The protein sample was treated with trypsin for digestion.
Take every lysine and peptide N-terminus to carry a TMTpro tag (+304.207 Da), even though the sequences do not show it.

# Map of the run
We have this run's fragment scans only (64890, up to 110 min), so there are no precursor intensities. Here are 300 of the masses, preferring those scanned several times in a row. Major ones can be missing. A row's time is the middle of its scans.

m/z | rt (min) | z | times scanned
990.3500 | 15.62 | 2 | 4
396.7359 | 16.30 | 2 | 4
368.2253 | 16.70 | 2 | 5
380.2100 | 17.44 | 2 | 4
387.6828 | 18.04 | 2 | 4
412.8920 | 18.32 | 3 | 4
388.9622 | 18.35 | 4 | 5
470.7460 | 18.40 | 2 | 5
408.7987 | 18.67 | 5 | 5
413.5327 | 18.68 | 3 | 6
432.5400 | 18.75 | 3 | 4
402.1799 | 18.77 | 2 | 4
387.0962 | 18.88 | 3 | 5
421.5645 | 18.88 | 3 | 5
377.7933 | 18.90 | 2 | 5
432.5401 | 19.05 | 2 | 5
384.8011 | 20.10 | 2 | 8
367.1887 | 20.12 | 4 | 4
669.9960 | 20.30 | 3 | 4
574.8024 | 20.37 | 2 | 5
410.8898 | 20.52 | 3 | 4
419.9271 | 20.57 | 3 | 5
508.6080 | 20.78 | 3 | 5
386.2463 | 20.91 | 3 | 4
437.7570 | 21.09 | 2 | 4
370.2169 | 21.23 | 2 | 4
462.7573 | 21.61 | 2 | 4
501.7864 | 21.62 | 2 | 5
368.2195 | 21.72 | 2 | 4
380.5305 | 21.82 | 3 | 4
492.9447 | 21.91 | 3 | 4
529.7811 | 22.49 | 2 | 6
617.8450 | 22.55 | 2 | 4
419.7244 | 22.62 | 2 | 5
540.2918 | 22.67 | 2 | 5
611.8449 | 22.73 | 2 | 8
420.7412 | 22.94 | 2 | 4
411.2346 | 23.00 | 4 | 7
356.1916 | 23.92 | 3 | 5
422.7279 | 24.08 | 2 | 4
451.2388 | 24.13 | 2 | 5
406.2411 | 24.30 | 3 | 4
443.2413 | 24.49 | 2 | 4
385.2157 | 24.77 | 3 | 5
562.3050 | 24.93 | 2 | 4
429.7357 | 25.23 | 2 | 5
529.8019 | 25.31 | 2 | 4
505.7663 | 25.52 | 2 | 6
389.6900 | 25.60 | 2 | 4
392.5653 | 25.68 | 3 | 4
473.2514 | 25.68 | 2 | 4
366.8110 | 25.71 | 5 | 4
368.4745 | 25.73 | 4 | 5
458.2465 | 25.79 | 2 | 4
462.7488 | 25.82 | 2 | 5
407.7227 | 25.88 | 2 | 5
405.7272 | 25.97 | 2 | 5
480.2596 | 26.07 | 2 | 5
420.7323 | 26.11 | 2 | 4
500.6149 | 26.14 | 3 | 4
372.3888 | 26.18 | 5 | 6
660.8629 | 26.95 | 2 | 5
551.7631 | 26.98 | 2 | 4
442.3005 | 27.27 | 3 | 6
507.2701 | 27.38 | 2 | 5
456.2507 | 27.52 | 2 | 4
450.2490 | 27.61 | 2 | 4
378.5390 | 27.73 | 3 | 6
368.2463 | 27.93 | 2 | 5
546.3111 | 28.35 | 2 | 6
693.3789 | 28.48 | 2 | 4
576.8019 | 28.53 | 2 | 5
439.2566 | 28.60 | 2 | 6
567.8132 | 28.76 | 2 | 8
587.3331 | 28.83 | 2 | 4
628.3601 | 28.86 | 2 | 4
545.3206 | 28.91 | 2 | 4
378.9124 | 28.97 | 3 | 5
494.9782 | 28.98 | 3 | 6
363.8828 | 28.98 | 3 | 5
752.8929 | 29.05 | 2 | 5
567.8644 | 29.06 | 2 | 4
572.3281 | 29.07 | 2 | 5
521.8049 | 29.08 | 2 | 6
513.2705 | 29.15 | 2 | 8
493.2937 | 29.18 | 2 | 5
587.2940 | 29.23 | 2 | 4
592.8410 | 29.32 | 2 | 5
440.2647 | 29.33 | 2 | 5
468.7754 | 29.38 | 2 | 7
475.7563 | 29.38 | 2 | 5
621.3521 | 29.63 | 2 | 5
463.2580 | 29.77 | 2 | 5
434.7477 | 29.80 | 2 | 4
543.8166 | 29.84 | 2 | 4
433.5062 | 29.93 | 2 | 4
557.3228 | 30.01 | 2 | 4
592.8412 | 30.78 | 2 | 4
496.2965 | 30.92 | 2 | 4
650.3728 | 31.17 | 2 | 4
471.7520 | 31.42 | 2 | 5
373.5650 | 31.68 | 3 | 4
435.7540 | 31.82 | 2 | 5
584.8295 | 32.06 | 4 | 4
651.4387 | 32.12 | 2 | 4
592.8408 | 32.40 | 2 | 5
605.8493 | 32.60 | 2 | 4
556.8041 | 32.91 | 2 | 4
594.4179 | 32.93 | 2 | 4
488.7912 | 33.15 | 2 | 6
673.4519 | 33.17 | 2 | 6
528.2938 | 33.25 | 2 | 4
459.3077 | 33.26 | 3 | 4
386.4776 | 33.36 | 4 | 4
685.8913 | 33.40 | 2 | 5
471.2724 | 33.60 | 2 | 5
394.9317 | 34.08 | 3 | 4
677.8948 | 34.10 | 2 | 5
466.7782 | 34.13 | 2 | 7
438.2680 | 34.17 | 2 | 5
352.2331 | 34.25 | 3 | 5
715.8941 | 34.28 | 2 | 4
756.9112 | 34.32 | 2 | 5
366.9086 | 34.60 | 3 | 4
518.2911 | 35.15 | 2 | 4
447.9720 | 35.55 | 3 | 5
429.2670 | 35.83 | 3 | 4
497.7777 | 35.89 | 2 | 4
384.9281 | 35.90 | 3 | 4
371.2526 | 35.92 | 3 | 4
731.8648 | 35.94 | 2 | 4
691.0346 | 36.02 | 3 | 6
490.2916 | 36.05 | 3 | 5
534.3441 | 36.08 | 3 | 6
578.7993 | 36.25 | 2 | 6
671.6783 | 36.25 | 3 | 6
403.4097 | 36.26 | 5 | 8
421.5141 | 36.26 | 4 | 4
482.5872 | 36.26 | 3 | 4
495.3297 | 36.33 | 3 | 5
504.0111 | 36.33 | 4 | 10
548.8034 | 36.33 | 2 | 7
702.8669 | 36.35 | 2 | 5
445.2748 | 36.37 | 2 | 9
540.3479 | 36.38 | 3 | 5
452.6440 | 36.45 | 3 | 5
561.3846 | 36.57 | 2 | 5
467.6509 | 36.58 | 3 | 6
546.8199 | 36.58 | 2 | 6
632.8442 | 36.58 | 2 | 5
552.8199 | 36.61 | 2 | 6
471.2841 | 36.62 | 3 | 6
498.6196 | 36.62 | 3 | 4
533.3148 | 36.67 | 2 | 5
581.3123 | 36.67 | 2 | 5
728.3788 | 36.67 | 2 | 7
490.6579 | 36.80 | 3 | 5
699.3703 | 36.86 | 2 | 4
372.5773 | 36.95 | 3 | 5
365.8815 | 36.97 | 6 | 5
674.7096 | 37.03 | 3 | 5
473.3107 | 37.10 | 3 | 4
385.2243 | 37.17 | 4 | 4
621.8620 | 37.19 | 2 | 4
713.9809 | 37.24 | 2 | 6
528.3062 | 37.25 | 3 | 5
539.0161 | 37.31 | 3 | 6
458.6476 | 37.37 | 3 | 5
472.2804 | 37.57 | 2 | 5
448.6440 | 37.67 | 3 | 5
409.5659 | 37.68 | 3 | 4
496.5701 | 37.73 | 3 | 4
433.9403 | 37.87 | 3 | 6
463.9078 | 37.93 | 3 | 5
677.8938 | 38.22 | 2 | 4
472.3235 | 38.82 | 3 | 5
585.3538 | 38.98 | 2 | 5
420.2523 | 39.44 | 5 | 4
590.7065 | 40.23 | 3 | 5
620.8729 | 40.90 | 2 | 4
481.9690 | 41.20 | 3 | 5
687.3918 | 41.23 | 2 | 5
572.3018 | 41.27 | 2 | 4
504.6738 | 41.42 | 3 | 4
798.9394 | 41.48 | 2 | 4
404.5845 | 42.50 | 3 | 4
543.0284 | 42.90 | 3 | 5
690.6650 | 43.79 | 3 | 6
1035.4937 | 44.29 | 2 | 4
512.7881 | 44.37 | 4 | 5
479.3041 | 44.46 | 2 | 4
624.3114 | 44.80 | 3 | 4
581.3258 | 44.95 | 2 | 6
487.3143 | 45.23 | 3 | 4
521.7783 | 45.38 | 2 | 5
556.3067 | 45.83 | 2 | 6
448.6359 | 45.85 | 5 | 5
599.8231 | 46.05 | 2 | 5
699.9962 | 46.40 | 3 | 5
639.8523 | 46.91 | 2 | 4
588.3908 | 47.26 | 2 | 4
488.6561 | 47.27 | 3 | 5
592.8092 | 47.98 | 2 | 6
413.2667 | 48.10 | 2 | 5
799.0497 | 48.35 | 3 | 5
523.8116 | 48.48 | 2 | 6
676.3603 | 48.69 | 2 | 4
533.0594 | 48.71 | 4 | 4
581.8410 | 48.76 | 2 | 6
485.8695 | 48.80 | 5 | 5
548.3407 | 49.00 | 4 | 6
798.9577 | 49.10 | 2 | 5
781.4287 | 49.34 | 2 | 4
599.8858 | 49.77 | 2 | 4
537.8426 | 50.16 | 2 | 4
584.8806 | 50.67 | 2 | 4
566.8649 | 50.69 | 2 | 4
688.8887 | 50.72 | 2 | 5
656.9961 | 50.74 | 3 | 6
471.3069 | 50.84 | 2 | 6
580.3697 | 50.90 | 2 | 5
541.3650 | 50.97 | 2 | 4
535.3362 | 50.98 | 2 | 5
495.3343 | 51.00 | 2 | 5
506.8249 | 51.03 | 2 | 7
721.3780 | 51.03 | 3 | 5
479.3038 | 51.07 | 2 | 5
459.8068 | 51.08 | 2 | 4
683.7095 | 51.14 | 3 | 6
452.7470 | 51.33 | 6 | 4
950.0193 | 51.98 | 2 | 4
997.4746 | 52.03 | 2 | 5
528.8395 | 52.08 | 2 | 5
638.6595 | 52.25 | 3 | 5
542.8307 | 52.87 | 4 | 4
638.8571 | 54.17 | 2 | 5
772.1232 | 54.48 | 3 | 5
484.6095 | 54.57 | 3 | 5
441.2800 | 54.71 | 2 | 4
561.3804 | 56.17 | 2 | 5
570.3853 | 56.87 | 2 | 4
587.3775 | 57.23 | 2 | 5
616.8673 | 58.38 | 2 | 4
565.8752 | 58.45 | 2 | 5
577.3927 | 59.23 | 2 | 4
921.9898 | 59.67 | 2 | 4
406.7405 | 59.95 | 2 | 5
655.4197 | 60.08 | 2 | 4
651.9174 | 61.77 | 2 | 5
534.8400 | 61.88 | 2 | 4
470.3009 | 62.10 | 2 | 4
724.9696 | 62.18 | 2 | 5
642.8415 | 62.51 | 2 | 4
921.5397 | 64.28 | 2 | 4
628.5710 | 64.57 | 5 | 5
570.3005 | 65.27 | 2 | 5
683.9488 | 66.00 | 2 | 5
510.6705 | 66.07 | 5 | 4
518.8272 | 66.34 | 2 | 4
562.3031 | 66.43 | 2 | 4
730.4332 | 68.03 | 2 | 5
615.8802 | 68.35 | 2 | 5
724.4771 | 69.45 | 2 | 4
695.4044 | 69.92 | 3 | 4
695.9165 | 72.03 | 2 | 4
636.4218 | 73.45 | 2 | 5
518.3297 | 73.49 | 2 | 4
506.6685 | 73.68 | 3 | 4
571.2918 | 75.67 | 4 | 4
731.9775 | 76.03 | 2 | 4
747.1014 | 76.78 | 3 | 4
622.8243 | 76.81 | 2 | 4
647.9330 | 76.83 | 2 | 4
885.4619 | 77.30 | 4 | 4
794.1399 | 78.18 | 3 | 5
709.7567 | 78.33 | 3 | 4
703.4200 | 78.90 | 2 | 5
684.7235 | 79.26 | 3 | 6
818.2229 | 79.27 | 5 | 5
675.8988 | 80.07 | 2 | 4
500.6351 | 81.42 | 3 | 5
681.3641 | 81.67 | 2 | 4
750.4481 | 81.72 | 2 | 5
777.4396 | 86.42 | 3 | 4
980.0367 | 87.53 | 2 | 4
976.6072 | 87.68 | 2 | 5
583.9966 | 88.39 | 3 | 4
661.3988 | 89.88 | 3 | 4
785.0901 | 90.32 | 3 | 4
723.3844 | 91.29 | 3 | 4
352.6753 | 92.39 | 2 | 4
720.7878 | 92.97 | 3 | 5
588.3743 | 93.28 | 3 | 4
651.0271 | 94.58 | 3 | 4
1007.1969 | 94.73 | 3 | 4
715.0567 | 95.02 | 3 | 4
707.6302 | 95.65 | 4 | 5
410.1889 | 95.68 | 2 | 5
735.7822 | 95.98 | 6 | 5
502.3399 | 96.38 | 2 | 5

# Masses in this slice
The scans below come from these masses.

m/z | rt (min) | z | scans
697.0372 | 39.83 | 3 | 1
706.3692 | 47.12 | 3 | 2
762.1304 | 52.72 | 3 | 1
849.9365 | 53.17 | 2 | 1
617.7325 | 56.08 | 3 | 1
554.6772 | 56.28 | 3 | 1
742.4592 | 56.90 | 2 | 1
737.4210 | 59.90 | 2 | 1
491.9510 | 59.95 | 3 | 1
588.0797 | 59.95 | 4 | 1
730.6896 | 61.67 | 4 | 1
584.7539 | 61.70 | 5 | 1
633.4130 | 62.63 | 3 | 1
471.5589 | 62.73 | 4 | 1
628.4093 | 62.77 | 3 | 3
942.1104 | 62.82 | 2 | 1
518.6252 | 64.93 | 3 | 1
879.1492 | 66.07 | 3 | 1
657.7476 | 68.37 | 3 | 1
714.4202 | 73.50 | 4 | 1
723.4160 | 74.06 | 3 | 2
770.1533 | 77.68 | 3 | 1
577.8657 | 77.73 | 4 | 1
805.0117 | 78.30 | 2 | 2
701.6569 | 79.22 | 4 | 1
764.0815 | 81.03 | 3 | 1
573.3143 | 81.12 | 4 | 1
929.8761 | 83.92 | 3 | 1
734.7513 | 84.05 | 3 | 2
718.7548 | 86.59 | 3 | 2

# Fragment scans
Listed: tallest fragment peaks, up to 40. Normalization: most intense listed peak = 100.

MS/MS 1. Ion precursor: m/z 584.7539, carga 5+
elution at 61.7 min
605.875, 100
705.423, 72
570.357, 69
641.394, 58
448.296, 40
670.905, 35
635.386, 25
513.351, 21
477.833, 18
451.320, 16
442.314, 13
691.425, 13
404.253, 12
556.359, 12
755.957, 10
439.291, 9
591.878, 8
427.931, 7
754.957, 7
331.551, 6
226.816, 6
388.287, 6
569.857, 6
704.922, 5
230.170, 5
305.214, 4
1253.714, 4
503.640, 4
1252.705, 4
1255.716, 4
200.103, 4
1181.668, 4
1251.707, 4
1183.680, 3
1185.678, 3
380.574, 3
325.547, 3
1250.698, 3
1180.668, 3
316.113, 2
Fragment assignments:
200.103	AQ internal
305.214	tag ion
316.113	AED internal
439.291	b3-H2O^2
442.314	y2^2
448.296	b3^2
451.320	y1
477.833	y3^2
513.351	y4^2
570.357	b5^2
605.875	b6^2
635.386	y6^2
641.394	b7^2
670.905	y7^2
705.423	b8^2
754.957	b9^2
755.957	y9^2
Top hit: KGTPFAAQVAAEDAAKK
P(correct): 0.99
Close rivals: none close

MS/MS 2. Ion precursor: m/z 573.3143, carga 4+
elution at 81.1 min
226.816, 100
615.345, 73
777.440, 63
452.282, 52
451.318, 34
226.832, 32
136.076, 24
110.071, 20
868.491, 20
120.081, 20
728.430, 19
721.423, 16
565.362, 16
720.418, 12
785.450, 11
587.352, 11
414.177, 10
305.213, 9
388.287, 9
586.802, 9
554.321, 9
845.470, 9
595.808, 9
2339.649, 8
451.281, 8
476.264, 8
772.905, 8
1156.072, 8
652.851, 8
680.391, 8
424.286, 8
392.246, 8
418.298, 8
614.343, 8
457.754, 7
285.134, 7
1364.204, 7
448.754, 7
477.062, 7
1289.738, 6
Fragment assignments:
110.071	imm H
120.081	imm F
136.076	imm Y
285.134	FH internal
305.213	tag ion
414.177	EFH internal
424.286	a1
451.318	y1
452.282	b1
457.754	y5^2
565.362	y2
586.802	y7-H2O^2
587.352	a2
595.808	y7^2
615.345	b2
680.391	y3
728.430	b3
772.905	y11-H2O^2
777.440	y4
785.450	b4
868.491	b5-H2O
Top hit: FYLGTTLEFHPDNK
P(correct): 0.99
Close rivals: none close

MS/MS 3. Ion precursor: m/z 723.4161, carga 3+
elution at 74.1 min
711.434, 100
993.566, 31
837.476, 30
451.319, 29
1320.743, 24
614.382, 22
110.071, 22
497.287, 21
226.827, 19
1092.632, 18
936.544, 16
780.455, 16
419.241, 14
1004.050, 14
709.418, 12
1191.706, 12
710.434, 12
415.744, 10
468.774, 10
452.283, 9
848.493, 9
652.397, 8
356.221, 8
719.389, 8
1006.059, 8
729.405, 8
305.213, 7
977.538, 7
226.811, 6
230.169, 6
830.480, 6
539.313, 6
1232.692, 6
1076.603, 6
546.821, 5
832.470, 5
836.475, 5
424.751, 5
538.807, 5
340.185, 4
Fragment assignments:
110.071	imm H
305.213	tag ion
356.221	y3^2
424.751	y4^2
451.319	y1
452.283	b1
538.807	y6^2
539.313	b2
614.382	y2
652.397	b3
709.418	b4
711.434	y3
729.405	b12^2
780.455	b5
830.480	y4-H2O
837.476	b6
848.493	y4
936.544	b7
977.538	y5
993.566	b8
1076.603	y6
1092.632	b9
1191.706	b10
1232.692	y8
1320.743	b11
Top hit: FSLGAGVGVVEHPYK
P(correct): 0.99
Close rivals: none close

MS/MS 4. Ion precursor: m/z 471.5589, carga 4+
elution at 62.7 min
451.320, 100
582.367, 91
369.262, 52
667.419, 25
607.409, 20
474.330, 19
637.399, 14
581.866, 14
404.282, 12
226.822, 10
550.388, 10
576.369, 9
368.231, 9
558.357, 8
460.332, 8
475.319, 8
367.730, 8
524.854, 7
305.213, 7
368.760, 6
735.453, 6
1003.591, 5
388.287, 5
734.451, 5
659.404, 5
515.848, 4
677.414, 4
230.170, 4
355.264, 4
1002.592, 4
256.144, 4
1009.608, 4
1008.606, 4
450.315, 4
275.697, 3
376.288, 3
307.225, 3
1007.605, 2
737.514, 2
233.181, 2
Fragment assignments:
275.697	y2^2
305.213	tag ion
369.262	b1^2
451.320	y1
474.330	b3^2
515.848	b4-H2O^2
524.854	b4^2
550.388	y2
582.367	b5^2
607.409	y3
667.419	b7^2
737.514	b1
Top hit: KPITDLGVK
P(correct): 0.99
Close rivals: none close

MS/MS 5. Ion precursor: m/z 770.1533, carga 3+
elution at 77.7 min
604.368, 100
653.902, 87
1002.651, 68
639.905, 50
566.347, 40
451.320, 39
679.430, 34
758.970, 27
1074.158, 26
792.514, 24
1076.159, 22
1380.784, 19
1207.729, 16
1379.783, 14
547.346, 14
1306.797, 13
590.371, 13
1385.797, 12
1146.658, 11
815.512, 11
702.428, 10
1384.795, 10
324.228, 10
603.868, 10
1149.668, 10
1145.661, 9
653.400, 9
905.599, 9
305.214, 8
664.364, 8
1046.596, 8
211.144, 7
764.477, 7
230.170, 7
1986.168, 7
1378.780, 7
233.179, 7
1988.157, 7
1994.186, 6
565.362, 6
Fragment assignments:
211.144	PL internal
305.214	tag ion
324.228	PLL internal
451.320	y1
547.346	b5^2
566.347	y2
604.368	b6^2
653.902	b7^2
679.430	y3
702.428	b8^2
758.970	b9^2
764.477	precursor-NH3^3
792.514	y4
815.512	b10^2
905.599	y5
1002.651	y6
1207.729	b6
1306.797	b7
1384.795	y10-NH3
1385.797	y10-NH3 iso1
Top hit: GKLGENVPLLIDK
P(correct): 0.99
Close rivals: none close

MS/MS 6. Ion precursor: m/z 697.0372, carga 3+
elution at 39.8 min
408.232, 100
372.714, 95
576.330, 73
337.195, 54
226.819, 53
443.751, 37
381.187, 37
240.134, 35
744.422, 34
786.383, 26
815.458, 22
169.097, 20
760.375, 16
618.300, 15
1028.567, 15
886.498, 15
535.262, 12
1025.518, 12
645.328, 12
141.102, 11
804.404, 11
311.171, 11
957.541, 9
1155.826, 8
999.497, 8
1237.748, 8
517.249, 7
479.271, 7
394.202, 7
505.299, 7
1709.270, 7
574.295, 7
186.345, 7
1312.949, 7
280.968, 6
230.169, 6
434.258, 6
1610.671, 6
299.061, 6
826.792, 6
Fragment assignments:
240.134	AAP internal
311.171	AAPA internal
381.187	y4
434.258	b1
505.299	b2
535.262	y6-H2O
576.330	b3
744.422	b5
804.404	y9-H2O
815.458	b6
886.498	b7
957.541	b8
1028.567	b9
Top hit: EAAPAAAAAPAAPATTAPAGH
P(correct): 0.90
Close rivals: none close

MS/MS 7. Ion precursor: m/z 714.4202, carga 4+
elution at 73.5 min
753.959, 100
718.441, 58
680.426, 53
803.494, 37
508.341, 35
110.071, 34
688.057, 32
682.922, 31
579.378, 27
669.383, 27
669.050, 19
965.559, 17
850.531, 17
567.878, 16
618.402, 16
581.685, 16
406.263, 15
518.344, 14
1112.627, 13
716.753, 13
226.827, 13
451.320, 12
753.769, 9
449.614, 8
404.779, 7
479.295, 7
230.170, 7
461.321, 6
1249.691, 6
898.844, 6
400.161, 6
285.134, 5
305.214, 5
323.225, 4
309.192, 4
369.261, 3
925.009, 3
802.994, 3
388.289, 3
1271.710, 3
Fragment assignments:
110.071	imm H
285.134	HF internal
305.214	tag ion
369.261	b1^2
400.161	HFD internal
404.779	b2^2
451.320	y1
461.321	b3^2
508.341	y2
518.344	b4^2
567.878	b5^2
579.378	y3
581.685	b11^3
618.402	b6^2
669.050	b13^3
669.383	b13^3 iso1
680.426	y4
682.922	b7^2
688.057	b14^3
718.441	b8^2
753.959	b9^2
803.494	b10^2
850.531	y6
965.559	y7
1112.627	y8
1249.691	y9
Top hit: KALNVTEAAVHFDGITAGK
P(correct): 0.99
Close rivals: none close

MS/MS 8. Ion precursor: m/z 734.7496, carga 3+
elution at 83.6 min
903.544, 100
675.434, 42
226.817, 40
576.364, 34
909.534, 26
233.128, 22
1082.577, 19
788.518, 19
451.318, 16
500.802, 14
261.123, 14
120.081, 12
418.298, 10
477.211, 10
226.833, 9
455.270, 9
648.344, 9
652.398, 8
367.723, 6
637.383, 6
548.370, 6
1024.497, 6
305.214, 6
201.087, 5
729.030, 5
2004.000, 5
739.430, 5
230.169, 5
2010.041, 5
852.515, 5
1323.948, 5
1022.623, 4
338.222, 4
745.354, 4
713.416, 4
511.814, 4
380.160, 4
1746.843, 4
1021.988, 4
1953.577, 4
Fragment assignments:
120.081	imm F
305.214	tag ion
367.723	y4^2
451.318	y1
637.383	y3
652.398	b3
713.416	precursor-CH4SO^3
739.430	b4
852.515	b5
909.534	b6
1022.623	b7
Top hit: FTVSLGIAEVM(ox)PGEK
P(correct): 0.99
Close rivals: none close

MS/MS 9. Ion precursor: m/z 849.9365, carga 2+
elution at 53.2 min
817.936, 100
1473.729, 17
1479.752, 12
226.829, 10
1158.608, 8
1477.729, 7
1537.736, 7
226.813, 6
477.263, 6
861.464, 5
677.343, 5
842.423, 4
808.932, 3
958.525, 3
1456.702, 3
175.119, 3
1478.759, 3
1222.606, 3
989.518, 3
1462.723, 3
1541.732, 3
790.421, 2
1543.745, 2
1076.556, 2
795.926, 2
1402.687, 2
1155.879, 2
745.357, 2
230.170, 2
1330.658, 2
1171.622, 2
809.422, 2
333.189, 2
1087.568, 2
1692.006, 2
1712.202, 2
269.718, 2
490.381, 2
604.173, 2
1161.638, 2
Fragment assignments:
175.119	y1
477.263	b2
677.343	b4
790.421	b5
817.936	precursor-CH4SO^2
861.464	b6
958.525	y9-CH4SO
989.518	b7
1076.556	b8
1087.568	y10-CH4SO
1158.608	y11-CH4SO
1171.622	b9-H2O
1222.606	y11
Top hit: GDAELAQSISM(ox)TR
P(correct): 0.90
Close rivals: none close

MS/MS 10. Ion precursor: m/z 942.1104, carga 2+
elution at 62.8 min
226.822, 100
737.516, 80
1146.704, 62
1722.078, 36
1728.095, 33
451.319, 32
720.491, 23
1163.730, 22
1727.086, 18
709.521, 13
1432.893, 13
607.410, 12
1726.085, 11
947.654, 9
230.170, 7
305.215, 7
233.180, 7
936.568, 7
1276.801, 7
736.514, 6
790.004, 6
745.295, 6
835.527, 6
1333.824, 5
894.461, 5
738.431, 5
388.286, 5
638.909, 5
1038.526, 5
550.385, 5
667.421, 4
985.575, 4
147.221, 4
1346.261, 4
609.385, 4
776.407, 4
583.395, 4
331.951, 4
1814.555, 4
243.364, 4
Same neutral mass as scan 4, in a different charge state and at about the same time. Recurring here: scan 4's b1, b7^2, y1, y2 and y3.
Fragment assignments:
305.215	tag ion
451.319	y1
550.385	y2
607.410	y3
638.909	b6^2
667.421	b7^2
709.521	a1
720.491	y4
737.516	b1
835.527	y5
936.568	y6
947.654	b3
1146.704	y8
1163.730	b5
1276.801	b6
1333.824	b7
1432.893	b8
Top hit: KPITDLGVK
P(correct): 0.99
Close rivals: none close

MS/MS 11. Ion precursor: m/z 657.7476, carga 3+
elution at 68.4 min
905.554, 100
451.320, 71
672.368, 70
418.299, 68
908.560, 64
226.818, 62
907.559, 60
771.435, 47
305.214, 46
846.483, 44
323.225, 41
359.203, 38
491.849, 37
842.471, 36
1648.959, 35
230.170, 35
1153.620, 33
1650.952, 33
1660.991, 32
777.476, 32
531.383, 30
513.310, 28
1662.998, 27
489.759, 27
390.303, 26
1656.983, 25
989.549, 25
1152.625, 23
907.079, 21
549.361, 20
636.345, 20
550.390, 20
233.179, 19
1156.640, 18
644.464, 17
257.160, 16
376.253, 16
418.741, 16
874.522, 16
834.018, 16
Fragment assignments:
305.214	tag ion
390.303	a1
418.299	b1
451.320	y1
491.849	y3^2
531.383	b2
549.361	y4^2
550.390	y2
644.464	b3
777.476	y8^2
874.522	b5
989.549	b6
Top hit: IILS(fo)DDKVK
P(correct): 0.90
Close rivals: none close

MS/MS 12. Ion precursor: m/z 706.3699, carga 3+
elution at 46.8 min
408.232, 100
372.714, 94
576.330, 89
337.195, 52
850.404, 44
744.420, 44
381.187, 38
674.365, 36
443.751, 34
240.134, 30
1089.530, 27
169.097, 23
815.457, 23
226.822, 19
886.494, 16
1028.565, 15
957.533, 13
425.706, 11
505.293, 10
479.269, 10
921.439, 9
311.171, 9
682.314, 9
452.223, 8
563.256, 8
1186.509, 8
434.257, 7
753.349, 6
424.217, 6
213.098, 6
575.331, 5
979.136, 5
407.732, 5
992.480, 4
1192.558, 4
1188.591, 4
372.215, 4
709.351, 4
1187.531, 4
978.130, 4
Relative to scan 6, the neutral mass is about 28.00 Da heavier. The peaks in common include that scan's b2, b3, b5, b6, b7, b8, b9 and y4.
Fragment assignments:
169.097	AP internal
213.098	y2
240.134	AAP internal
311.171	AAPA internal
381.187	y4
425.706	y9^2
434.257	b1
452.223	y5
505.293	b2
563.256	y6-H2O
576.330	b3
682.314	y7
744.420	b5
753.349	y8
815.457	b6
850.404	y9
886.494	b7
921.439	y10
957.533	b8
992.480	y11
1028.565	b9
1089.530	y12
Top hit: EAAPAAAAAPAAPATT(fo)APAGH
P(correct): 0.65
Close rivals: EAAPAAAAAPAAPAT(fo)TAPAGH - 0.25
The doubt is over which residue is modified.

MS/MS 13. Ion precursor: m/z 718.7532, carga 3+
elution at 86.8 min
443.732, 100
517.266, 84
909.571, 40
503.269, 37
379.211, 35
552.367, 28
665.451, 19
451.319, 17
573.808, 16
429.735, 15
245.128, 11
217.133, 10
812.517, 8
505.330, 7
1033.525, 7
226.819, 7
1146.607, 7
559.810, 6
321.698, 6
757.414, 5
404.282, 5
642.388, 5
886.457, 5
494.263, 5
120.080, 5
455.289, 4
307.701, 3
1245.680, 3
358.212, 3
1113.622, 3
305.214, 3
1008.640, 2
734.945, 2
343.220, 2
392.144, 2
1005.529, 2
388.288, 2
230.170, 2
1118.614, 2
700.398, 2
Fragment assignments:
120.080	imm F
217.133	PF-CO internal
245.128	PF internal
305.214	tag ion
321.698	b3^2
358.212	PFL internal
379.211	b4^2
392.144	DEF internal
404.282	b1
443.732	b5^2
451.319	y1
455.289	y5^2
505.330	b2
517.266	b6^2
552.367	y2
573.808	b7^2
642.388	b3
665.451	y3
757.414	b4
812.517	y4
886.457	b5
909.571	y5
1005.529	a6
1008.640	y6
1033.525	b6
1118.614	a7
1146.607	b7
1245.680	b8
Top hit: VTHDEFLVPFLTK
P(correct): 0.99
Close rivals: none close

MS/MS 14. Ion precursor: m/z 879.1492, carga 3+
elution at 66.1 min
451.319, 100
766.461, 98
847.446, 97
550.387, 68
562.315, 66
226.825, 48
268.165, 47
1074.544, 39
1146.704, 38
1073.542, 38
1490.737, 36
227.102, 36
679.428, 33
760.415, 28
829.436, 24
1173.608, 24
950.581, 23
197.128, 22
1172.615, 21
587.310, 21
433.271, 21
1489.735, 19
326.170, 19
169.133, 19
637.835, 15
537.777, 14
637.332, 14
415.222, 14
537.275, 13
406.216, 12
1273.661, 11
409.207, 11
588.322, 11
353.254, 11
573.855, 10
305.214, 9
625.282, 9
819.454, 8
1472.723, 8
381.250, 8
Fragment assignments:
169.133	PV-CO internal
197.128	PV internal
227.102	EP internal
268.165	PVA internal
305.214	tag ion
326.170	PEV internal
381.250	PVAI internal
433.271	b1
451.319	y1
550.387	y2
562.315	b2
573.855	y8^2
679.428	y3
760.415	b4
766.461	y4
819.454	a5
829.436	b5-H2O
847.446	b5
950.581	y6
1073.542	b7
1074.544	b7 iso1
1146.704	y8
1172.615	b8
1173.608	b8 iso1
1273.661	b9
1489.735	b11
Top hit: QEPTSPEVTSEPVAISEVK
P(correct): 0.99
Close rivals: none close

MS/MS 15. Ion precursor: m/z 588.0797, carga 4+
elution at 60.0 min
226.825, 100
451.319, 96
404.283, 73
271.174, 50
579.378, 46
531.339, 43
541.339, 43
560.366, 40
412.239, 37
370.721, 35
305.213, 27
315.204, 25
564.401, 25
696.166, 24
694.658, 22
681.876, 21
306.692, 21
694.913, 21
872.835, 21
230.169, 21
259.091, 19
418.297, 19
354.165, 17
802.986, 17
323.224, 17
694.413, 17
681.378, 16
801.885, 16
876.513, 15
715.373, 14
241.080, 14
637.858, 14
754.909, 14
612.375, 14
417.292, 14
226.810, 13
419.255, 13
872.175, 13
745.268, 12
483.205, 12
Fragment assignments:
271.174	b2^2
305.213	tag ion
306.692	b3^2
370.721	b4^2
404.283	b1
412.239	b5-H2O^2
451.319	y1
541.339	b2
564.401	y2
612.375	b3
637.858	y9^2
681.378	y10^2
681.876	y10^2 iso1
754.909	y11^2
Top hit: VHAQTFSFNTGGPHIK
P(correct): 0.99
Close rivals: none close

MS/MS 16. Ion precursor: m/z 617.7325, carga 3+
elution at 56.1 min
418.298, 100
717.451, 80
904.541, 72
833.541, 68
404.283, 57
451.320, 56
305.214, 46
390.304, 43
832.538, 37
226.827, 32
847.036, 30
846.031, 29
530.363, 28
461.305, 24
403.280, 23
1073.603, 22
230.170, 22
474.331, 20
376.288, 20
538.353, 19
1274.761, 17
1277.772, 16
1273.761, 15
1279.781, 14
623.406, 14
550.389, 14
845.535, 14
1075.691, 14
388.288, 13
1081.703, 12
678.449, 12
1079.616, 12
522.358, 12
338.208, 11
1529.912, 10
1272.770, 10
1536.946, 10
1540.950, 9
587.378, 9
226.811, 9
Fragment assignments:
305.214	tag ion
390.304	a1
418.298	b1
451.320	y1
474.331	b3^2
550.389	y2
587.378	b5^2
678.449	y3
717.451	y7^2
904.541	y5
Top hit: IPKPEQVK
P(correct): 0.98
Close rivals: none close

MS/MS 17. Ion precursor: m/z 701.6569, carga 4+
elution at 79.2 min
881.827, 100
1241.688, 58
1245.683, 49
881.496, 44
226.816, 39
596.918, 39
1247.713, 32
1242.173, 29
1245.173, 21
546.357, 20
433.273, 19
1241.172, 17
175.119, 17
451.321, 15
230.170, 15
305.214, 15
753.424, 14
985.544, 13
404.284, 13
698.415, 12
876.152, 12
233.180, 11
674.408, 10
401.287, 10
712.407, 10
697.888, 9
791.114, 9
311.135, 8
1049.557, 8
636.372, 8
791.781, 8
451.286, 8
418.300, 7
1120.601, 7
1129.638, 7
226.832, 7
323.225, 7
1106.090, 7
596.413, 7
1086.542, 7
Fragment assignments:
305.214	tag ion
451.321	y1
596.918	y5^2
712.407	b3
1086.542	b7
Top hit: M(ox)FITGESPDEALPVLKK
P(correct): 0.90
Close rivals: none close

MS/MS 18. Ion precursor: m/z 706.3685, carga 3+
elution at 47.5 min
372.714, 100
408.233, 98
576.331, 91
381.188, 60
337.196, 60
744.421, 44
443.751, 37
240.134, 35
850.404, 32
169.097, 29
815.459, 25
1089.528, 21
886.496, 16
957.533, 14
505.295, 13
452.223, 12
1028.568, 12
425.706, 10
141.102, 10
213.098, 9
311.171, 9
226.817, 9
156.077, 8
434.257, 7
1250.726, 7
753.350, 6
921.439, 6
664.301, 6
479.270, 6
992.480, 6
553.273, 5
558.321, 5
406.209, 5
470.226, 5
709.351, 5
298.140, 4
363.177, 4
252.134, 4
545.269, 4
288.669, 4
Relative to scan 6, this peptide measures about 27.99 Da heavier. Shared peaks include scan 6's b2, b3, b5, b6, b7, b8, b9 and y4.
Fragment assignments:
141.102	AP-CO internal
156.077	y1
169.097	AP internal
213.098	y2
240.134	AAP internal
298.140	PAT(fo) internal
311.171	AAPA internal
363.177	y4-H2O
381.188	y4
425.706	y9^2
434.257	b1
452.223	y5
470.226	PAT(fo)TA internal
505.295	b2
545.269	y12^2
553.273	y6
558.321	b3-H2O
576.331	b3
664.301	y7-H2O
744.421	b5
753.350	y8
815.459	b6
850.404	y9
886.496	b7
921.439	y10
957.533	b8
992.480	y11
1028.568	b9
1089.528	y12
Top hit: EAAPAAAAAPAAPAT(fo)TAPAGH
P(correct): 0.85
Close rivals: EAAPAAAAAPAAPATT(fo)APAGH - 0.05
The doubt is over which residue is modified.

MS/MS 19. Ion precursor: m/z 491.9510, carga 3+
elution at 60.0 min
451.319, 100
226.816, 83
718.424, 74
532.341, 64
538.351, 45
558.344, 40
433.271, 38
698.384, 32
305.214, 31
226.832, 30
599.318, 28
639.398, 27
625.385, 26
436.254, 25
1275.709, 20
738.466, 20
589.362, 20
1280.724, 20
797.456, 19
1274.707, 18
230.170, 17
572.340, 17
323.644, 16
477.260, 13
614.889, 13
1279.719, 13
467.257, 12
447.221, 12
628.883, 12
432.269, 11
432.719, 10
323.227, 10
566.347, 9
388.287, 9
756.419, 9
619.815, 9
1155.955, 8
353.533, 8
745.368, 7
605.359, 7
Fragment assignments:
305.214	tag ion
433.271	b1
451.319	y1
532.341	b2
538.351	y2
625.385	y3
718.424	b3
756.419	y4
Top hit: QVWMSSK
P(correct): 0.99
Close rivals: none close

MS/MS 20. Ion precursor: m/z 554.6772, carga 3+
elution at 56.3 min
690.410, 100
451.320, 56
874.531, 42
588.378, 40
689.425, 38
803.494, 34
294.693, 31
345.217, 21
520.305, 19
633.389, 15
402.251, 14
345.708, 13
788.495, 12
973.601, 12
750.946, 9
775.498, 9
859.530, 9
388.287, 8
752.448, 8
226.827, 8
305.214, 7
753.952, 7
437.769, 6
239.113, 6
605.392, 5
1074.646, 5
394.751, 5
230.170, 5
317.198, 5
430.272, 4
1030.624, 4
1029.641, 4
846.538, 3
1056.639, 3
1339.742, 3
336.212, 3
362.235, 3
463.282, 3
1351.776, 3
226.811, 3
Fragment assignments:
239.113	TH internal
294.693	y2^2
305.214	tag ion
336.212	y3-H2O^2
345.217	y3^2
362.235	b1
394.751	y4^2
430.272	y5^2
451.320	y1
463.282	b2
520.305	b3
588.378	y2
605.392	a4
633.389	b4
689.425	y3
690.410	b5
775.498	a6
788.495	y4
803.494	b6
846.538	a7
859.530	y5
874.531	b7
973.601	b8
1029.641	y7
1056.639	b9-H2O
1074.646	b9
Top hit: GTGLGLAVTHK
P(correct): 0.99
Close rivals: none close

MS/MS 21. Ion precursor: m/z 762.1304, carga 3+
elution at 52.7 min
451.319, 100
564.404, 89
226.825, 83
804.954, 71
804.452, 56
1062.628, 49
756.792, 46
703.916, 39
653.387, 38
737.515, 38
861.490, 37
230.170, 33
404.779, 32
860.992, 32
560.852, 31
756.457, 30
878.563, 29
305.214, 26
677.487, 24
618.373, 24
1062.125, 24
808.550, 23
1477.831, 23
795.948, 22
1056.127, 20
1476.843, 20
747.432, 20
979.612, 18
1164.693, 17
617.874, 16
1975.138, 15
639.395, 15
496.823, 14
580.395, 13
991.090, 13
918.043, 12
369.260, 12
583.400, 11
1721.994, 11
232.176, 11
Fragment assignments:
305.214	tag ion
369.260	b1^2
404.779	b2^2
451.319	y1
496.823	b4^2
560.852	b5^2
564.404	y2
617.874	b7^2
653.387	b8^2
677.487	y3
703.916	b9^2
737.515	b1
747.432	b10^2
756.457	precursor-NH3^3
756.792	precursor-NH3^3 iso1
795.948	b11-NH3^2
804.452	b11^2
804.954	b11^2 iso1
808.550	b2
860.992	b12^2
861.490	b12^2 iso1
878.563	y5
979.612	y6
1164.693	y9
1476.843	y12
Top hit: KAPSQGGATSNILK
P(correct): 0.99
Close rivals: none close

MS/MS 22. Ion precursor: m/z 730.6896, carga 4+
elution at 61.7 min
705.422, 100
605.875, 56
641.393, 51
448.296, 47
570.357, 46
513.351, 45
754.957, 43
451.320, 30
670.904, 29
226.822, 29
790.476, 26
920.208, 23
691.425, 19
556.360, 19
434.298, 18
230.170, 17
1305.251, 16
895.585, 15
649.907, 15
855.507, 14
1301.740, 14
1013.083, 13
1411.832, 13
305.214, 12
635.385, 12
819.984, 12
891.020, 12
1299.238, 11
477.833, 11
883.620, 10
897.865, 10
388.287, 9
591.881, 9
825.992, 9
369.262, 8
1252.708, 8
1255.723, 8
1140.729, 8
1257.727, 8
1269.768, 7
Same neutral mass as scan 1, in a different charge state and at about the same time. The peaks in common include scan 1's b7^2, b8^2, b9^2, y1, y3^2, y4^2, y6^2 and y7^2.
Fragment assignments:
305.214	tag ion
369.262	b1^2
448.296	b3^2
451.320	y1
477.833	y3^2
513.351	y4^2
570.357	b5^2
605.875	b6^2
635.385	y6^2
641.393	b7^2
670.904	y7^2
705.422	b8^2
754.957	b9^2
790.476	b10^2
819.984	y10^2
825.992	b11^2
855.507	y11^2
883.620	y2
891.020	y12^2
895.585	b3
1013.083	y14^2
1140.729	y5
1269.768	y6
1411.832	y8
Top hit: KGTPFAAQVAAEDAAKK
P(correct): 0.99
Close rivals: none close

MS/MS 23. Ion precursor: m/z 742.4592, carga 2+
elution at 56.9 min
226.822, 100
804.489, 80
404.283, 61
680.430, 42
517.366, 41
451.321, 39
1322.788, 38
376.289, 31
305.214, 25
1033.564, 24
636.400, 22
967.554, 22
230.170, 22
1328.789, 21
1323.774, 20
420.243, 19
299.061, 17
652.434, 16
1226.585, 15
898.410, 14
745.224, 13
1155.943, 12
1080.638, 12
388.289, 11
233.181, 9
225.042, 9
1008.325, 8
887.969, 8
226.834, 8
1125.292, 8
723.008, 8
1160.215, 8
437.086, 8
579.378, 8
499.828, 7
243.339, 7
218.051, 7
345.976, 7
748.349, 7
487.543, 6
Fragment assignments:
305.214	tag ion
376.289	a1
404.283	b1
451.321	y1
517.366	b2
579.378	y2
636.400	y3
652.434	a3
680.430	b3
804.489	y5
967.554	y6
1080.638	y7
Top hit: VIYPAGQK
P(correct): 0.99
Close rivals: none close

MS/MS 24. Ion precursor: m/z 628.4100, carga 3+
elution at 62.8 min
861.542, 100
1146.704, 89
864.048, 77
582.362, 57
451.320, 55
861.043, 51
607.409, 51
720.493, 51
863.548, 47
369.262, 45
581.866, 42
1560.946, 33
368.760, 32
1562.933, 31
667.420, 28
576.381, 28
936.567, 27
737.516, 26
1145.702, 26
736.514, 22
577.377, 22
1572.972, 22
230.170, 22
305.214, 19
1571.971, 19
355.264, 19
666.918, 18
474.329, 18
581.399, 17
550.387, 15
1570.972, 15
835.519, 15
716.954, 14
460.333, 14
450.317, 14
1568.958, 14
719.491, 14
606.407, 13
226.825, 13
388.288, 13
The same neutral mass as scan 4, in a different charge state and at about the same time. Shared peaks include scan 4's b1, b1^2, b3^2, b5^2, b7^2, y1, y2 and y3.
Fragment assignments:
305.214	tag ion
369.262	b1^2
451.320	y1
474.329	b3^2
550.387	y2
582.362	b5^2
607.409	y3
667.420	b7^2
716.954	b8^2
720.493	y4
737.516	b1
835.519	y5
936.567	y6
1146.704	y8
Top hit: KPITDLGVK
P(correct): 0.99
Close rivals: none close

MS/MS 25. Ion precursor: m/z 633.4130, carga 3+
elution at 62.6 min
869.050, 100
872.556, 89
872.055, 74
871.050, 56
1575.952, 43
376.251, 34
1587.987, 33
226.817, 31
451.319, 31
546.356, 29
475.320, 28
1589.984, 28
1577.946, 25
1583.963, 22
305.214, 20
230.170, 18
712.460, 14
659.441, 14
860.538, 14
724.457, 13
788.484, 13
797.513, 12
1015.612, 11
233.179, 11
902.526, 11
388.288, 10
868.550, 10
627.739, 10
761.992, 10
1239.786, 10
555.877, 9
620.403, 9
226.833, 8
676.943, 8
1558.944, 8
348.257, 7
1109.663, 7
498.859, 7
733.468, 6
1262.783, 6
Fragment assignments:
305.214	tag ion
348.257	a1
376.251	b1
451.319	y1
475.320	b2
498.859	y3^2
546.356	b3
555.877	y4^2
620.403	y5^2
627.739	precursor-NH3^3
659.441	b4
676.943	y6^2
712.460	y7^2
724.457	b8^2
761.992	y8^2
788.484	b5
902.526	b6
1015.612	b7
1239.786	y5
Top hit: AVAIENLKK
P(correct): 0.99
Close rivals: none close

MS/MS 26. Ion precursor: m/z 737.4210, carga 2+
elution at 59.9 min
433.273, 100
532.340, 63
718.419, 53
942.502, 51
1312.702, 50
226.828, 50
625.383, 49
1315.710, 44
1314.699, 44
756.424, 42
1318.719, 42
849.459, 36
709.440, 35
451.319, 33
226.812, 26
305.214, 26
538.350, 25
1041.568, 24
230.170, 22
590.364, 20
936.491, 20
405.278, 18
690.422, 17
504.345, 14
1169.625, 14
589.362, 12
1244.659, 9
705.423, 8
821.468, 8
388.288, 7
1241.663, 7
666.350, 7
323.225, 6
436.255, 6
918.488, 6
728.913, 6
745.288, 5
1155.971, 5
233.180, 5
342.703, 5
The same neutral mass as scan 19, at another charge and at about the same time. The peaks in common include scan 19's b1, b2, b3, y1, y2, y3 and y4.
Fragment assignments:
305.214	tag ion
405.278	a1
433.273	b1
451.319	y1
504.345	a2
532.340	b2
538.350	y2
625.383	y3
690.422	a3
718.419	b3
728.913	precursor-NH3^2
756.424	y4
821.468	a4
849.459	b4
918.488	b5-H2O
936.491	b5
942.502	y5
1041.568	y6
Top hit: QVWMSSK
P(correct): 0.99
Close rivals: none close

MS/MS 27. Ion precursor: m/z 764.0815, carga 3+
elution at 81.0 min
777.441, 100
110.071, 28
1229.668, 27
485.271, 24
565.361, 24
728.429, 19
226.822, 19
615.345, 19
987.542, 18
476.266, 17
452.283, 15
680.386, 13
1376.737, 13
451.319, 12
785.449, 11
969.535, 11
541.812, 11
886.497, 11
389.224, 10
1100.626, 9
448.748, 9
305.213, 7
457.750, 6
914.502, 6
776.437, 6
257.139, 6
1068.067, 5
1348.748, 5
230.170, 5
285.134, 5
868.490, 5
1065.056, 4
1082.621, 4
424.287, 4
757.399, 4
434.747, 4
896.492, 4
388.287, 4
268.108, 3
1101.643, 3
Same neutral mass as scan 2, in a different charge state and at about the same time. Recurring here: that scan's b2, b3, b4, y1, y2, y3, y4 and y5^2.
Fragment assignments:
110.071	imm H
257.139	FH-CO internal
285.134	FH internal
305.213	tag ion
389.224	y4^2
424.287	a1
448.748	y5-H2O^2
451.319	y1
452.283	b1
457.750	y5^2
565.361	y2
615.345	b2
680.386	y3
728.429	b3
757.399	b10^2
777.441	y4
785.449	b4
868.490	b5-H2O
886.497	b5
896.492	y5-H2O
914.502	y5
969.535	b6-H2O
987.542	b6
1082.621	b7-H2O
1100.626	b7
1229.668	b8
1348.748	a9
1376.737	b9
Top hit: FYLGTTLEFHPDNK
P(correct): 0.99
Close rivals: none close

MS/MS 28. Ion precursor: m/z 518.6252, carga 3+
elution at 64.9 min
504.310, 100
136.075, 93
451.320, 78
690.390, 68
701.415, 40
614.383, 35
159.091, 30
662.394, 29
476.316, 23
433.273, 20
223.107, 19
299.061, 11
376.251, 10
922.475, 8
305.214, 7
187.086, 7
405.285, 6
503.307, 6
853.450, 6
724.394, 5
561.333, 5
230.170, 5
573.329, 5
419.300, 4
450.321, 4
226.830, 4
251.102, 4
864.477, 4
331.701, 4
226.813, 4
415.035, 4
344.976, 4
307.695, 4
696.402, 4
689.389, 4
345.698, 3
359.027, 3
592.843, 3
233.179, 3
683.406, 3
Fragment assignments:
136.075	imm Y
159.091	imm W
223.107	YS-CO internal
251.102	YS internal
305.214	tag ion
307.695	y2^2
376.251	b1
433.273	b2
451.320	y1
476.316	a3
504.310	b3
614.383	y2
662.394	a4
683.406	y3-H2O
690.390	b4
701.415	y3
853.450	b5
864.477	y4
922.475	b6-H2O
Top hit: AGAWYSYK
P(correct): 0.99
Close rivals: none close

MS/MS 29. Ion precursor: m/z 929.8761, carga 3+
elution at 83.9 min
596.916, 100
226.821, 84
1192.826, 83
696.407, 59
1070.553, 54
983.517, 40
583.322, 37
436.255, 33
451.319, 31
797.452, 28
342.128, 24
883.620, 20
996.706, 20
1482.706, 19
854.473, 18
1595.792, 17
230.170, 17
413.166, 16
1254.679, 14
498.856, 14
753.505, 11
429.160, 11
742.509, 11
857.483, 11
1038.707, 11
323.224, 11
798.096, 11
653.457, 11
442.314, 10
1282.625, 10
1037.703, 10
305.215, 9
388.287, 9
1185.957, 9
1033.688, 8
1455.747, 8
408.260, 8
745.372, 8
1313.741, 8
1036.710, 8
Compared with scan 17, the neutral mass is about 15.99 Da lighter. Shared peaks include scan 17's y1 and y5^2. Shifted by that mass: that scan's b3 to 696.407, b7 to 1070.553.
Fragment assignments:
305.215	tag ion
342.128	PDE internal
408.260	a1
413.166	PDEA internal
429.160	ESPD internal
436.255	b1
442.314	y2^2
451.319	y1
498.856	y3^2
583.322	b2
596.916	y5^2
653.457	y6^2
696.407	b3
742.509	PVLK internal
797.452	b4
854.473	b5
883.620	y2
983.517	b6
996.706	y3
1070.553	b7
1192.826	y5
1282.625	b9
1482.706	b11
1595.792	b12
Top hit: MFITGESPDEALPVLKK
P(correct): 0.99
Close rivals: none close

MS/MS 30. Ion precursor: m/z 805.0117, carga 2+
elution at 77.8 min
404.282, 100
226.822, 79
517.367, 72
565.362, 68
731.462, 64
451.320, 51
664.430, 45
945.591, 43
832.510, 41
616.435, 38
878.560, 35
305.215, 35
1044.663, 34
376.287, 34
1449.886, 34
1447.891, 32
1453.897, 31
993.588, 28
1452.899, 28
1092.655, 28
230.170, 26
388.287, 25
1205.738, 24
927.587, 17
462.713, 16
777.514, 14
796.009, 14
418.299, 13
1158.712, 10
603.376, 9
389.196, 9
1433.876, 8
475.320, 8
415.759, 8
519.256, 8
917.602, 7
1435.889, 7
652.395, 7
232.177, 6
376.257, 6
Fragment assignments:
305.215	tag ion
376.287	a1
404.282	b1
451.320	y1
517.367	b2
565.362	y2
603.376	y8^2
616.435	b3
664.430	y3
731.462	b4
777.514	y4
796.009	precursor-H2O^2
832.510	b5
878.560	y5
917.602	a6
927.587	b6-H2O
945.591	b6
993.588	y6
1044.663	b7
1092.655	y7
1158.712	b8
1205.738	y8
Top hit: VIVDTLVNK
P(correct): 0.99
Close rivals: none close

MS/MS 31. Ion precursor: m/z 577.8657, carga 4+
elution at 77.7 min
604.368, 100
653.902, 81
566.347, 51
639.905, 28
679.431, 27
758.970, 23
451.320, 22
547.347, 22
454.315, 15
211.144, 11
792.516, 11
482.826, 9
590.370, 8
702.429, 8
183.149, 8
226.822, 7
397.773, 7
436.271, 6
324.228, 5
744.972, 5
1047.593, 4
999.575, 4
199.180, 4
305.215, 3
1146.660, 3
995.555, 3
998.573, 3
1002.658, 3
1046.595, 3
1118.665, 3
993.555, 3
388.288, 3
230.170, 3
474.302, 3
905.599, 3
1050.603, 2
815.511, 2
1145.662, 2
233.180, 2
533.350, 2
Same neutral mass as scan 5, at another charge and at about the same time. Shared peaks include scan 5's b9^2, b10^2, y1, y2, y3, y4, y5 and y6.
Fragment assignments:
183.149	PL-CO internal
211.144	PL internal
305.215	tag ion
324.228	PLL internal
397.773	b2^2
451.320	y1
454.315	b3^2
482.826	b4^2
547.347	b5^2
566.347	y2
604.368	b6^2
653.902	b7^2
679.431	y3
702.429	b8^2
758.970	b9^2
792.516	y4
815.511	b10^2
905.599	y5
1002.658	y6
Top hit: GKLGENVPLLIDK
P(correct): 0.99
Close rivals: none close

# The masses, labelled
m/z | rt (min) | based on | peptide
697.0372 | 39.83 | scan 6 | EAAPAAAAAPAAPATTAPAGH
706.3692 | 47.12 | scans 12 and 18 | EAAPAAAAAPAAPAT(fo)TAPAGH (site uncertain)
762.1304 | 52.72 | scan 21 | KAPSQGGATSNILK
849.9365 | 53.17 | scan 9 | GDAELAQSISM(ox)TR
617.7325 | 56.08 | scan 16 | IPKPEQVK
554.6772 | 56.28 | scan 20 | GTGLGLAVTHK
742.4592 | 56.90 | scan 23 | VIYPAGQK
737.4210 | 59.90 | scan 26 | QVWMSSK
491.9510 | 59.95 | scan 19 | QVWMSSK
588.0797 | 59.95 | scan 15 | VHAQTFSFNTGGPHIK
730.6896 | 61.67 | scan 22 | KGTPFAAQVAAEDAAKK
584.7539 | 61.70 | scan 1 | KGTPFAAQVAAEDAAKK
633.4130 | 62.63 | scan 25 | AVAIENLKK
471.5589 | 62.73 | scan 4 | KPITDLGVK
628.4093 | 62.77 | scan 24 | KPITDLGVK
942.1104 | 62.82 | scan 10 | KPITDLGVK
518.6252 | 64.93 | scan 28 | AGAWYSYK
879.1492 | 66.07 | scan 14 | QEPTSPEVTSEPVAISEVK
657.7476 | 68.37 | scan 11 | IILS(fo)DDKVK
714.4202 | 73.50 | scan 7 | KALNVTEAAVHFDGITAGK
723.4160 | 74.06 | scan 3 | FSLGAGVGVVEHPYK
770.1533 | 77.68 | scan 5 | GKLGENVPLLIDK
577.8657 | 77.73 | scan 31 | GKLGENVPLLIDK
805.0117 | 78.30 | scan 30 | VIVDTLVNK
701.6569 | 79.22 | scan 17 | M(ox)FITGESPDEALPVLKK
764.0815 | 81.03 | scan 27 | FYLGTTLEFHPDNK
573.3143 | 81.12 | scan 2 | FYLGTTLEFHPDNK
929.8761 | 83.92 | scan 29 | MFITGESPDEALPVLKK
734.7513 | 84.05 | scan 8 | FTVSLGIAEVM(ox)PGEK
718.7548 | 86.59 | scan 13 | VTHDEFLVPFLTK